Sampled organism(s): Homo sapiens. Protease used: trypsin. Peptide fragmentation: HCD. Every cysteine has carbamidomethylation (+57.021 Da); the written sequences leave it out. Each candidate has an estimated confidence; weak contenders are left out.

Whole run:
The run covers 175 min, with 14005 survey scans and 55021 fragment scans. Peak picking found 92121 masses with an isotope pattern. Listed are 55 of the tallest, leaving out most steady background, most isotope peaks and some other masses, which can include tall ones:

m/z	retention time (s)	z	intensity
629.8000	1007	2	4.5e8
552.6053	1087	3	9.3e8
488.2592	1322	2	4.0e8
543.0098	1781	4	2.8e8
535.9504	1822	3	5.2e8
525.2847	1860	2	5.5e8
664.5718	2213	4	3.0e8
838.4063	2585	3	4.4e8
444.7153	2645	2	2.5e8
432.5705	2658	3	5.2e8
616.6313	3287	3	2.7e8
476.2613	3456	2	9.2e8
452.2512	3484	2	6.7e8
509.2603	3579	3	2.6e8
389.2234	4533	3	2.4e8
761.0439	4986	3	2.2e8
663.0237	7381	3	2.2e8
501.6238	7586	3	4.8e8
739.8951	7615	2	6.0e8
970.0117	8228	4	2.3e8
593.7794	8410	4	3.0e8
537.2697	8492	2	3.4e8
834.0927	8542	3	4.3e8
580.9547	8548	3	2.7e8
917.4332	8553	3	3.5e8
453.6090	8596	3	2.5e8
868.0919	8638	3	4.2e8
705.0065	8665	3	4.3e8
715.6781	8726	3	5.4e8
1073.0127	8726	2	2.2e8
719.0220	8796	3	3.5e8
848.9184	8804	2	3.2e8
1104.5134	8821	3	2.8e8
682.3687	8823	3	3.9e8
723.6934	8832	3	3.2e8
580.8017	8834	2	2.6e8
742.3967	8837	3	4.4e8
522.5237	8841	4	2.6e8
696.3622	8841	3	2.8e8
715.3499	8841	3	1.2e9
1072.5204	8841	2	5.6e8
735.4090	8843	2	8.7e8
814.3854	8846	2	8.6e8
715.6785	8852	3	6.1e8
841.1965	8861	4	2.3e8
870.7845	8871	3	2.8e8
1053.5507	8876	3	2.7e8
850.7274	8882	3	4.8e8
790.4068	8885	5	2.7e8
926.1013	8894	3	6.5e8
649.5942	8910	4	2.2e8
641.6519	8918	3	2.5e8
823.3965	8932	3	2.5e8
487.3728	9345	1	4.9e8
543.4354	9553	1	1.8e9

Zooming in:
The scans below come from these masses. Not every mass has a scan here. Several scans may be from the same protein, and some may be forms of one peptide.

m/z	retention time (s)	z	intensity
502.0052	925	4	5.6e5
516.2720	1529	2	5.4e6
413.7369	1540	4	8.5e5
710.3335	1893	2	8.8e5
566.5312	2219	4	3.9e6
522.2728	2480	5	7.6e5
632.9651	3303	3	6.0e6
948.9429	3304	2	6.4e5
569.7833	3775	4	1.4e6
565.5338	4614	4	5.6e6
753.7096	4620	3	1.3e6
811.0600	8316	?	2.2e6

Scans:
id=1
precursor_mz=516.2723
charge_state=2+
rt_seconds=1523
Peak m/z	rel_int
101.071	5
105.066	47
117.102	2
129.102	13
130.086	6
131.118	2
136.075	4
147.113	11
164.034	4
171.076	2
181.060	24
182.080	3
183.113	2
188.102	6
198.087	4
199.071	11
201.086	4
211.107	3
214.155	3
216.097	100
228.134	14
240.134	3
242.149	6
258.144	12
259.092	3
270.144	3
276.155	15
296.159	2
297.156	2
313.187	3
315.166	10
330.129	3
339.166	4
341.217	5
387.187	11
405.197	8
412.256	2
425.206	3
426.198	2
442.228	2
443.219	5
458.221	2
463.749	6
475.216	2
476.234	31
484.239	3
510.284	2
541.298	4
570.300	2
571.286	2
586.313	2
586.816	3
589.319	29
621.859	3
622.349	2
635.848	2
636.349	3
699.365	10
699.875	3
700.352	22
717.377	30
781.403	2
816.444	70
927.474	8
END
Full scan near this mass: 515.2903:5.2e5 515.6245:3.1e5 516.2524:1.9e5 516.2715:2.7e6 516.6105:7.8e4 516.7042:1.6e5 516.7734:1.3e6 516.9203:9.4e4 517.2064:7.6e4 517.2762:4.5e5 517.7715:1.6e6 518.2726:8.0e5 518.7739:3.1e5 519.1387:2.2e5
Best match: SQVQIAEEK [0.99]
From: Protein piccolo (PCLO, Q9Y6V0)
Labelled peaks:
| m/z | ion |
|---|---|
| 101.071 | imm. Q |
| 129.102 | y1-H2O |
| 130.086 | y1-NH3 |
| 147.113 | y1 |
| 188.102 | a2 |
| 198.087 | b2-H2O |
| 199.071 | b2-NH3 |
| 201.086 | int(AE) |
| 214.155 | int(QI-CO) |
| 216.097 | b2 |
| 228.134 | int(QV) |
| 242.149 | int(QI) |
| 258.144 | y2-H2O |
| 259.092 | int(EE) |
| 276.155 | y2 |
| 297.156 | b3-H2O |
| 313.187 | int(QIA) |
| 315.166 | b3 |
| 330.129 | int(AEE) |
| 341.217 | int(VQI) |
| 387.187 | y3-H2O |
| 405.197 | y3 |
| 412.256 | int(VQIA) |
| 426.198 | b4-NH3 |
| 442.228 | int(QIAE) |
| 458.221 | y4-H2O |
| 463.749 | y8-H2O^2+ |
| 476.234 | y4 |
| 589.319 | y5 |
| 699.365 | y6-H2O |
| 700.352 | y6-NH3 |
| 717.377 | y6 |
| 816.444 | y7 |
| 927.474 | y8-NH3 |

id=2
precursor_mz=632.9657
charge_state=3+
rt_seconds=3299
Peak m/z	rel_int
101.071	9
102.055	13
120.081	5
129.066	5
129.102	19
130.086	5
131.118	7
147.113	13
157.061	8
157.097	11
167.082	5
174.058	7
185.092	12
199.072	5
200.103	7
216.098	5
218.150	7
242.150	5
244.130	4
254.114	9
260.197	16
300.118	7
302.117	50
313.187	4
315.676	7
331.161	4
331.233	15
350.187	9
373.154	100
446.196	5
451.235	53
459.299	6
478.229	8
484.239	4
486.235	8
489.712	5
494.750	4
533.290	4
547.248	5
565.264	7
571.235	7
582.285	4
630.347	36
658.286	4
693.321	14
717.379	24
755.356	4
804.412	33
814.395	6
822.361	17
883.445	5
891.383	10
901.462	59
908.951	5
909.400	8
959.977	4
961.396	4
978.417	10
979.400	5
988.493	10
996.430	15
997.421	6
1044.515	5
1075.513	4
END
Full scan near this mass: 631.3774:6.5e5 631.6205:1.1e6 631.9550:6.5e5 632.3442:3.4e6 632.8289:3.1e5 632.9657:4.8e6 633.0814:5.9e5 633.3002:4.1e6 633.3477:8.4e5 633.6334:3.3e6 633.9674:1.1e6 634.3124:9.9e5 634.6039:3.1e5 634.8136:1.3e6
Best match: KDSFSQESSPSSPSDLAK [0.99]
From: Protein piccolo (PCLO, Q9Y6V0)
Labelled peaks:
| m/z | ion |
|---|---|
| 101.071 | imm. Q |
| 102.055 | imm. E |
| 120.081 | imm. F |
| 129.102 | y1-H2O |
| 130.086 | y1-NH3 |
| 147.113 | y1 |
| 157.097 | int(SP-CO) |
| 167.082 | int(SP-H2O) |
| 185.092 | int(SP) |
| 216.098 | int(SQ) |
| 218.150 | y2 |
| 244.130 | b2 |
| 300.118 | int(PSD) |
| 315.676 | y6^2+ |
| 331.161 | b3 |
| 331.233 | y3 |
| 350.187 | y7-H2O^2+ |
| 446.196 | b8-H2O^2+ |
| 451.235 | y9^2+ |
| 478.229 | b4 |
| 484.239 | int(PSDLA) |
| 486.235 | y10-NH3^2+ |
| 489.712 | b9-H2O^2+ |
| 494.750 | y10^2+ |
| 533.290 | y5 |
| 547.248 | b10^2+ |
| 565.264 | b5 |
| 571.235 | int(PSSPSD) |
| 630.347 | y6 |
| 693.321 | b6 |
| 717.379 | y7 |
| 804.412 | y8 |
| 822.361 | b7 |
| 883.445 | y9-H2O |
| 891.383 | b8-H2O |
| 901.462 | y9 |
| 909.400 | b8 |
| 978.417 | b9-H2O |
| 979.400 | b9-NH3 |
| 988.493 | y10 |
| 996.430 | b9 |
| 1075.513 | y11 |

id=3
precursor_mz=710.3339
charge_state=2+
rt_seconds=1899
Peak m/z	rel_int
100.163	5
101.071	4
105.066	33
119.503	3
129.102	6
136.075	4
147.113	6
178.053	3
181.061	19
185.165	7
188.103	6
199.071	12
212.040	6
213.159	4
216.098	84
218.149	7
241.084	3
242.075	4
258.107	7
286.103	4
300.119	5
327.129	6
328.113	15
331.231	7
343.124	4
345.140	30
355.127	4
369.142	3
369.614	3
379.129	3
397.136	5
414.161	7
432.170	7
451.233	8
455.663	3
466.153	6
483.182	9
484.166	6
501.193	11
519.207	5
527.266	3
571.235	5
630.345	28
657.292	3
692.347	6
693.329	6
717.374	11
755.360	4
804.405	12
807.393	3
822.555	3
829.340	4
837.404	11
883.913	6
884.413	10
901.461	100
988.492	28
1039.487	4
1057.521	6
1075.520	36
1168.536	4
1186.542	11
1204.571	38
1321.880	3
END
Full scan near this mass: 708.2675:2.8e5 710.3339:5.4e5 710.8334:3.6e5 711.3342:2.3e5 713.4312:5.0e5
Compared with scan 2, the neutral mass is about 477.22 Da lighter. Recurring here: scan 2's y3, y6, y7, y8, y9, y9^2+, y10 and y11. Moved by the same mass: scan 2's b6 to 216.098 (b2 here), b7 to 345.140 (b3 here), b8 to 432.170 (b4 here), b9 to 519.207 (b5 here).
Best match: SQESSPSSPSDLAK [0.99]
From: Protein piccolo (PCLO, Q9Y6V0)
Labelled peaks:
| m/z | ion |
|---|---|
| 101.071 | imm. Q |
| 129.102 | y1-H2O |
| 147.113 | y1 |
| 188.103 | a2 |
| 199.071 | b2-NH3 |
| 216.098 | b2 |
| 218.149 | y2 |
| 258.107 | int(QE) |
| 300.119 | int(PSD) |
| 327.129 | b3-H2O |
| 328.113 | b3-NH3 |
| 331.231 | y3 |
| 345.140 | b3 |
| 414.161 | b4-H2O |
| 432.170 | b4 |
| 451.233 | y9^2+ |
| 501.193 | b5-H2O |
| 519.207 | b5 |
| 571.235 | int(PSSPSD) |
| 630.345 | y6 |
| 717.374 | y7 |
| 804.405 | y8 |
| 901.461 | y9 |
| 988.492 | y10 |
| 1057.521 | y11-H2O |
| 1075.520 | y11 |
| 1186.542 | y12-H2O |
| 1204.571 | y12 |

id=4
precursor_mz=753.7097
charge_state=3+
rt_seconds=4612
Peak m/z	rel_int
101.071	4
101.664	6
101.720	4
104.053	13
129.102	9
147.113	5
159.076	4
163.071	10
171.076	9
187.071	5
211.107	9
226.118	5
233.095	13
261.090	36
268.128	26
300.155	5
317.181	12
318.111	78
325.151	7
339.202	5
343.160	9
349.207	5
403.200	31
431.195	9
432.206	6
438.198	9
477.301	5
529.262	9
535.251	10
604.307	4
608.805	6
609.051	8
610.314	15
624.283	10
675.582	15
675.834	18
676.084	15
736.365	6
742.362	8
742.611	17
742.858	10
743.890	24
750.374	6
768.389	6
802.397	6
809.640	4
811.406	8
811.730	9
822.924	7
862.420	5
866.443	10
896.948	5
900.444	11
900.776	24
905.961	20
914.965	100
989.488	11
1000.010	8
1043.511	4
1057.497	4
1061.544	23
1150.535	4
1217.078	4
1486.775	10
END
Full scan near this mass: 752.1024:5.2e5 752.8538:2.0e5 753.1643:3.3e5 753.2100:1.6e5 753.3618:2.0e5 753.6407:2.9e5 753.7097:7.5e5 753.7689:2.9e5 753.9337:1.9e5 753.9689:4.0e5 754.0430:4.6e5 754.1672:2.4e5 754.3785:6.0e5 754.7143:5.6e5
Best match: MEGLPSGTPQSLPKEDDKTTK [0.99]
From: Protein piccolo (PCLO, Q9Y6V0)
Labelled peaks:
| m/z | ion |
|---|---|
| 101.071 | imm. Q |
| 104.053 | imm. M |
| 129.102 | y1-H2O |
| 147.113 | y1 |
| 159.076 | int(GT) |
| 187.071 | int(EG) |
| 226.118 | int(PQ) |
| 233.095 | a2 |
| 261.090 | b2 |
| 300.155 | int(EGL) |
| 318.111 | b3 |
| 343.160 | int(PSGT) |
| 349.207 | y3 |
| 403.200 | a4 |
| 431.195 | b4 |
| 477.301 | y4 |
| 743.890 | y13^2+ |
| 822.924 | y15^2+ |
| 866.443 | y16^2+ |
| 905.961 | y17-H2O^2+ |
| 914.965 | y17^2+ |
| 1000.010 | y19^2+ |
| 1061.544 | y9 |
| 1486.775 | y13 |

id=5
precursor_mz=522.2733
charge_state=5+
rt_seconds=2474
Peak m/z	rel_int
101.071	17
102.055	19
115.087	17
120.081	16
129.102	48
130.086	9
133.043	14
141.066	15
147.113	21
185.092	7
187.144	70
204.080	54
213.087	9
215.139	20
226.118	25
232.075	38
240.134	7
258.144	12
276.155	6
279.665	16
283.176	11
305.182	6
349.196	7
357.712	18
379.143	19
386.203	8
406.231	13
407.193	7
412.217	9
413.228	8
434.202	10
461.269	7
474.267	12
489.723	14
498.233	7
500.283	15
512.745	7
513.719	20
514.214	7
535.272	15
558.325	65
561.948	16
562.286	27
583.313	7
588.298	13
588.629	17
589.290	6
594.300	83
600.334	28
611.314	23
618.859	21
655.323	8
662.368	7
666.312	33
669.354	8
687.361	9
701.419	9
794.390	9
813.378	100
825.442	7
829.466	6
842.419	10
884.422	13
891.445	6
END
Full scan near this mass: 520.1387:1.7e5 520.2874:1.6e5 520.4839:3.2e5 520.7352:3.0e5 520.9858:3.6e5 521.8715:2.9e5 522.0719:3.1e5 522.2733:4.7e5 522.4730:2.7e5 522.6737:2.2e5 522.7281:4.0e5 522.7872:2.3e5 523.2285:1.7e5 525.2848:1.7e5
Best match: TIKEQPQPPCTAKPDQVEPGKEK with an M+2 precursor [0.90]
From: Protein piccolo (PCLO, Q9Y6V0)
Labelled peaks:
| m/z | ion |
|---|---|
| 101.071 | imm. Q |
| 102.055 | imm. E |
| 129.102 | y1-H2O |
| 130.086 | y1-NH3 |
| 133.043 | imm. C(cam) |
| 147.113 | y1 |
| 187.144 | a2 |
| 215.139 | b2 |
| 258.144 | y2-H2O |
| 276.155 | y2 |
| 279.665 | y5^2+ |
| 283.176 | int(PGK) |
| 349.196 | b6^2+ |
| 386.203 | int(KEQ) |
| 412.217 | int(AKPD) |
| 413.228 | b7^2+ |
| 461.269 | y4 |
| 558.325 | y5 |
| 561.948 | y15^3+ |
| 562.286 | y15^3+ M+1 |
| 583.313 | b5-NH3 |
| 594.300 | y16^3+ |
| 600.334 | b5 |
| 655.323 | int(PPCTAK) |
| 666.312 | int(PDQVEP) |
| 669.354 | y6-H2O |
| 687.361 | y6 |
| 825.442 | b7 |
| 842.419 | y15^2+ |

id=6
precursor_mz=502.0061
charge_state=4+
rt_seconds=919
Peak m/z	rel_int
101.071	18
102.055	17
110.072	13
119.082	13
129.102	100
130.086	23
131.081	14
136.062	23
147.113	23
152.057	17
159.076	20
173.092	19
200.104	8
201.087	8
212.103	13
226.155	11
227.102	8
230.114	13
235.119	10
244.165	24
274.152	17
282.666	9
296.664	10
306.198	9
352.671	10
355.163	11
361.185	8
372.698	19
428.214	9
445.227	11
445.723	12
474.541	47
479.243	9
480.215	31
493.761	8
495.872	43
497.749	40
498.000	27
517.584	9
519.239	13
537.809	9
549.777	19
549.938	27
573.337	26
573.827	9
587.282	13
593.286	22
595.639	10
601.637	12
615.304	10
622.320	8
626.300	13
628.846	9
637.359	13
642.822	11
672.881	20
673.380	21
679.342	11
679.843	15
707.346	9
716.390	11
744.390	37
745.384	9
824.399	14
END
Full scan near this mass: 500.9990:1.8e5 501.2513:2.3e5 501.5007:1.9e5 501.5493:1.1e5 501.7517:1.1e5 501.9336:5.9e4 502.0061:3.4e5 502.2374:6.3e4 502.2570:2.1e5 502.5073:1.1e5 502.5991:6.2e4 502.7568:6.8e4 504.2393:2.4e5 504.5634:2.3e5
Best match: KTQPHEVSPEQPKDQEK [0.99]
From: Protein piccolo (PCLO, Q9Y6V0)
Labelled peaks:
| m/z | ion |
|---|---|
| 101.071 | imm. Q |
| 102.055 | imm. E |
| 110.072 | imm. H |
| 129.102 | y1-H2O |
| 130.086 | y1-NH3 |
| 147.113 | y1 |
| 274.152 | b7^3+ |
| 296.664 | b5^2+ |
| 352.671 | b6-NH3^2+ |
| 355.163 | int(PEQ) |
| 361.185 | b6^2+ |
| 372.698 | y6^2+ |
| 428.214 | y7-NH3^2+ |
| 445.227 | b8-H2O^2+ |
| 445.723 | b8-NH3^2+ |
| 493.761 | b9-H2O^2+ |
| 497.749 | precursor-NH3^4+ |
| 498.000 | precursor-NH3^4+ M+1 |
| 517.584 | y13^3+ |
| 519.239 | y4 |
| 549.777 | y9^2+ |
| 549.938 | y14^3+ |
| 593.286 | y10^2+ |
| 626.300 | y16^3+ |
| 642.822 | y11^2+ |
| 679.843 | b12^2+ |
| 707.346 | y12^2+ |
| 744.390 | y6 |
| 824.399 | y14^2+ |

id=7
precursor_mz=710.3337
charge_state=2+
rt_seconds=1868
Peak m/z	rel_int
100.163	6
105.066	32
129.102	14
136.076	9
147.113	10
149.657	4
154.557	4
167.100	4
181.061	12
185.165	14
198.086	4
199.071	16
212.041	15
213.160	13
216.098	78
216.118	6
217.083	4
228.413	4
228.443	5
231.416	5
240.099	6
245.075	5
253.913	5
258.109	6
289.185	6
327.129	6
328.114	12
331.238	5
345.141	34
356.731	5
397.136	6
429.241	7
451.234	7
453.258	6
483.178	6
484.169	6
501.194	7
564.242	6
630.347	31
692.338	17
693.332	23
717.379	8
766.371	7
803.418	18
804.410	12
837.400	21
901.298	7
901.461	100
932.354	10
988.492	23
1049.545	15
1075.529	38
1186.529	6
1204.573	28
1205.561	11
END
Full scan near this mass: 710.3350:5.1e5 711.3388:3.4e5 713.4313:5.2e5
The same precursor as scan 3. Shared peaks include scan 3's y6, y7, y8, y9, y9^2+, y10, y11 and y12.
Best match: SQESSPSSPSDLAK [0.99]
From: Protein piccolo (PCLO, Q9Y6V0)
Labelled peaks:
| m/z | ion |
|---|---|
| 129.102 | y1-H2O |
| 147.113 | y1 |
| 198.086 | b2-H2O |
| 199.071 | b2-NH3 |
| 216.098 | b2 |
| 217.083 | int(ES) |
| 240.099 | int(QE-H2O) |
| 258.109 | int(QE) |
| 327.129 | b3-H2O |
| 328.114 | b3-NH3 |
| 331.238 | y3 |
| 345.141 | b3 |
| 451.234 | y9^2+ |
| 501.194 | b5-H2O |
| 630.347 | y6 |
| 717.379 | y7 |
| 804.410 | y8 |
| 901.461 | y9 |
| 988.492 | y10 |
| 1075.529 | y11 |
| 1204.573 | y12 |

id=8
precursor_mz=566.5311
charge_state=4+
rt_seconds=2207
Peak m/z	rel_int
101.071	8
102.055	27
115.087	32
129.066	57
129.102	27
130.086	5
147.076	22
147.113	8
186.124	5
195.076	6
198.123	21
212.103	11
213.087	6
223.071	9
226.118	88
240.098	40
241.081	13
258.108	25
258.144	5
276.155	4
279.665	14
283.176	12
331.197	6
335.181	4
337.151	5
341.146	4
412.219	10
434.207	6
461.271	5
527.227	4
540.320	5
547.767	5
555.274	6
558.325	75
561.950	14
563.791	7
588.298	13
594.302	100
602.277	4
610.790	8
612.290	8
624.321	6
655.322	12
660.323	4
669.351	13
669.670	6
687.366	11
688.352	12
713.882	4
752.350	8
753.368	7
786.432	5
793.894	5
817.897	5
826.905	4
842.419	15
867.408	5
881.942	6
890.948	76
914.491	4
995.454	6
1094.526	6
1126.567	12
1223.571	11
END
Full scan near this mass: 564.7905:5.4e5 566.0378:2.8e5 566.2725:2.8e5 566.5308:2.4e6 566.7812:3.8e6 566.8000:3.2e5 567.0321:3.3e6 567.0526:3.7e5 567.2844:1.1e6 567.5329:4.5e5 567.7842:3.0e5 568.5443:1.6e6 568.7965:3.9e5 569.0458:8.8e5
Best match: EQPQPPCTAKPDQVEPGKEK [0.99]
From: Protein piccolo (PCLO, Q9Y6V0)
Labelled peaks:
| m/z | ion |
|---|---|
| 101.071 | imm. Q |
| 102.055 | a1 |
| 129.102 | y1-H2O |
| 130.086 | y1-NH3 |
| 147.113 | y1 |
| 186.124 | int(GK) |
| 198.123 | int(QP-CO) |
| 213.087 | int(PD) |
| 226.118 | int(QP) |
| 240.098 | b2-H2O |
| 241.081 | b2-NH3 |
| 258.108 | b2 |
| 258.144 | y2-H2O |
| 276.155 | y2 |
| 279.665 | y5^2+ |
| 283.176 | int(PGK) |
| 335.181 | y6-H2O^2+ |
| 337.151 | b3-H2O |
| 341.146 | int(PDQ) |
| 412.219 | int(AKPD) |
| 461.271 | y4 |
| 527.227 | int(PPCTA) |
| 540.320 | y5-H2O |
| 555.274 | y10-NH3^2+ |
| 558.325 | y5 |
| 561.950 | y15^3+ |
| 563.791 | y10^2+ |
| 594.302 | y16^3+ |
| 655.322 | int(PPCTAK) |
| 687.366 | y6 |
| 713.882 | y13^2+ |
| 786.432 | y7 |
| 793.894 | y14^2+ |
| 842.419 | y15^2+ |
| 881.942 | y16-H2O^2+ |
| 890.948 | y16^2+ |
| 914.491 | y8 |
| 1126.567 | y10 |

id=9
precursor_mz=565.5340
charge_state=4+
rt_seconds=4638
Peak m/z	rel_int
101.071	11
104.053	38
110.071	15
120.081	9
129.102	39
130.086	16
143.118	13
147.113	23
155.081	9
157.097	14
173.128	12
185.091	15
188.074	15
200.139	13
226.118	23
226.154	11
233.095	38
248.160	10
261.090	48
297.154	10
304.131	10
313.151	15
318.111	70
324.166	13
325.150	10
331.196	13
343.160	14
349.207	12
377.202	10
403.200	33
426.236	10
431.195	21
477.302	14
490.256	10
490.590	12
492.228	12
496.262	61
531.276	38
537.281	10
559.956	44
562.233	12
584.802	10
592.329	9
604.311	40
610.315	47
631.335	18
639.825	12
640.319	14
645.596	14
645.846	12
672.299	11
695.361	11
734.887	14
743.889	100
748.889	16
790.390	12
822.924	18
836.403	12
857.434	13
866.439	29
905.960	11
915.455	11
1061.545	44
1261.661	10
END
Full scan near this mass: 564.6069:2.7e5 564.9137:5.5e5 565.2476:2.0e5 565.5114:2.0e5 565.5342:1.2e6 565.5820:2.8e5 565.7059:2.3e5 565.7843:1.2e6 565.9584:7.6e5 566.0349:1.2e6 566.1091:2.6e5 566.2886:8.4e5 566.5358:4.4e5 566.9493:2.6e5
The same neutral mass as scan 4, at another charge and at about the same time. The peaks in common include that scan's b4, y1, y3, y4, y9, y13^2+, y15^2+ and y16^2+.
Best match: MEGLPSGTPQSLPKEDDKTTK [0.99]
From: Protein piccolo (PCLO, Q9Y6V0)
Labelled peaks:
| m/z | ion |
|---|---|
| 101.071 | imm. Q |
| 104.053 | imm. M |
| 129.102 | y1-H2O |
| 130.086 | y1-NH3 |
| 147.113 | y1 |
| 157.097 | int(PS-CO) |
| 185.091 | int(PS) |
| 226.118 | int(PQ) |
| 226.154 | int(PK) |
| 233.095 | a2 |
| 248.160 | y2 |
| 261.090 | b2 |
| 313.151 | int(PQS) |
| 318.111 | b3 |
| 331.196 | y3-H2O |
| 343.160 | int(PSGT) |
| 349.207 | y3 |
| 403.200 | a4 |
| 426.236 | int(PQSL) |
| 431.195 | b4 |
| 477.302 | y4 |
| 496.262 | y13^3+ |
| 531.276 | y9^2+ |
| 592.329 | y5 |
| 610.315 | y17^3+ |
| 631.335 | y11^2+ |
| 672.299 | b7 |
| 695.361 | y12^2+ |
| 734.887 | y13-H2O^2+ |
| 743.889 | y13^2+ |
| 822.924 | y15^2+ |
| 836.403 | y7 |
| 857.434 | y16-H2O^2+ |
| 866.439 | y16^2+ |
| 905.960 | y17-H2O^2+ |
| 1061.545 | y9 |
| 1261.661 | y11 |

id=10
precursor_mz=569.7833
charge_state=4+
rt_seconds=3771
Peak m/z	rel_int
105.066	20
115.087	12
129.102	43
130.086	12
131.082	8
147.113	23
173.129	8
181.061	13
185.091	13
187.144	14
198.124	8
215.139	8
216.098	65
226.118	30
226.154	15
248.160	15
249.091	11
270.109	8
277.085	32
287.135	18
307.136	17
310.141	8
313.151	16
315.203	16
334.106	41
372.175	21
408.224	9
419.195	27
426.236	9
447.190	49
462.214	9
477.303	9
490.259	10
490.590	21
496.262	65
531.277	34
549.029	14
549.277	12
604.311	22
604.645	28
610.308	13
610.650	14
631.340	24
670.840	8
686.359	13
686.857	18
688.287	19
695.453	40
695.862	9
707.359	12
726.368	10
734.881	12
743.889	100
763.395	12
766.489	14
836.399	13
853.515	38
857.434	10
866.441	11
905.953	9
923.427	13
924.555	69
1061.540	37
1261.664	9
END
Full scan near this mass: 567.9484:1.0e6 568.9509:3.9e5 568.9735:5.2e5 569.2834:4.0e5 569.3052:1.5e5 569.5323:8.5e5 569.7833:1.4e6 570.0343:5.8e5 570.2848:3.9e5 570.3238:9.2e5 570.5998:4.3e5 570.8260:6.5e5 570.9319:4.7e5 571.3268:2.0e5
Best match: M[Oxidation]EGLPSGTPQSLPKEDDKTTK with an M+1 precursor [0.99]
From: Protein piccolo (PCLO, Q9Y6V0)
Labelled peaks:
| m/z | ion |
|---|---|
| 129.102 | y1-H2O |
| 130.086 | y1-NH3 |
| 147.113 | y1 |
| 185.091 | int(PS) |
| 198.124 | int(PQ-CO) |
| 216.098 | int(QS) |
| 226.118 | int(PQ) |
| 226.154 | int(PK) |
| 248.160 | y2 |
| 249.091 | a2 |
| 270.109 | b3-CH4SO |
| 277.085 | b2 |
| 313.151 | int(PQS) |
| 334.106 | b3 |
| 419.195 | a4 |
| 426.236 | int(PQSL) |
| 447.190 | b4 |
| 477.303 | y4 |
| 496.262 | y13^3+ |
| 531.277 | y9^2+ |
| 610.308 | y17^3+ |
| 631.340 | y11^2+ |
| 686.359 | y12-H2O^2+ |
| 686.857 | y12-NH3^2+ |
| 707.359 | y6 |
| 734.881 | y13-H2O^2+ |
| 743.889 | y13^2+ |
| 836.399 | y7 |
| 857.434 | y16-H2O^2+ |
| 866.441 | y16^2+ |
| 905.953 | y17-H2O^2+ |
| 1061.540 | y9 |
| 1261.664 | y11 |

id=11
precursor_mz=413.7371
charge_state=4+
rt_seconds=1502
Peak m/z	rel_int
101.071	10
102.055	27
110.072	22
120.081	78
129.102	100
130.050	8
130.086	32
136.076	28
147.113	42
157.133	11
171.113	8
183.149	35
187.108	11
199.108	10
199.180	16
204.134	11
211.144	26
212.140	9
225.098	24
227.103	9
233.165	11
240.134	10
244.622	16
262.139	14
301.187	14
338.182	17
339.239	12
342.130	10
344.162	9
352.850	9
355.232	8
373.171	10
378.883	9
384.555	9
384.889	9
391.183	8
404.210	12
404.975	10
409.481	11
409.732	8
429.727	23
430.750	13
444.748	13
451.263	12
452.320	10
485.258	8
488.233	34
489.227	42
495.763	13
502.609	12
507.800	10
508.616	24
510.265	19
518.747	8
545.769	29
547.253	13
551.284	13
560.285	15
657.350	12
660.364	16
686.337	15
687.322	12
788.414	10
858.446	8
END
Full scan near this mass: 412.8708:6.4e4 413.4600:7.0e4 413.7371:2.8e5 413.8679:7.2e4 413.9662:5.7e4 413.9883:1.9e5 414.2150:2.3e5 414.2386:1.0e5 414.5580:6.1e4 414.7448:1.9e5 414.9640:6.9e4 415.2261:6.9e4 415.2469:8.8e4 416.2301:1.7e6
Best match: KPLLEEKKPTPEDK [0.99]
From: Protein piccolo (PCLO, Q9Y6V0)
Labelled peaks:
| m/z | ion |
|---|---|
| 102.055 | imm. E |
| 129.102 | y1-H2O |
| 130.086 | y1-NH3 |
| 147.113 | y1 |
| 244.622 | y4^2+ |
| 262.139 | y2 |
| 339.239 | b3 |
| 342.130 | int(PED) |
| 373.171 | y3-H2O |
| 391.183 | y3 |
| 409.481 | precursor-NH3^4+ |
| 409.732 | precursor-NH3^4+ M+1 |
| 452.320 | b4 |
| 485.258 | int(LLEE) |
| 488.233 | y4 |
| 502.609 | b13^3+ |
| 508.616 | y13^3+ |
| 657.350 | y11^2+ |
| 686.337 | y6 |

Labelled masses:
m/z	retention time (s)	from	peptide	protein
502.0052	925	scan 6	KTQPHEVSPEQPKDQEK	PCLO
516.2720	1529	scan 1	SQVQIAEEK	PCLO
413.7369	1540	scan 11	KPLLEEKKPTPEDK	PCLO
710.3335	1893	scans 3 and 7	SQESSPSSPSDLAK	PCLO
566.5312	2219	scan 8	EQPQPPCTAKPDQVEPGKEK	PCLO
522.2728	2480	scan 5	TIKEQPQPPCTAKPDQVEPGKEK with an M+2 precursor	PCLO
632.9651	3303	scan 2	KDSFSQESSPSSPSDLAK	PCLO
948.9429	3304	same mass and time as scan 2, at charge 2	KDSFSQESSPSSPSDLAK	PCLO
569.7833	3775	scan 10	M[Oxidation]EGLPSGTPQSLPKEDDKTTK with an M+1 precursor	PCLO
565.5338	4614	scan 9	MEGLPSGTPQSLPKEDDKTTK	PCLO
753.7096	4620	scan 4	MEGLPSGTPQSLPKEDDKTTK	PCLO
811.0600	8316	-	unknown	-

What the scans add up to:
- Scans 1, 2, 3, 4, 5, 6, 7, 8, 9, 10 and 11: 8 peptides of Protein piccolo (PCLO, Q9Y6V0). These scans cover residues 1233-1246, 1267-1275, 1295-1338, 1394-1411 and 1435-1451 of its 5142 residues.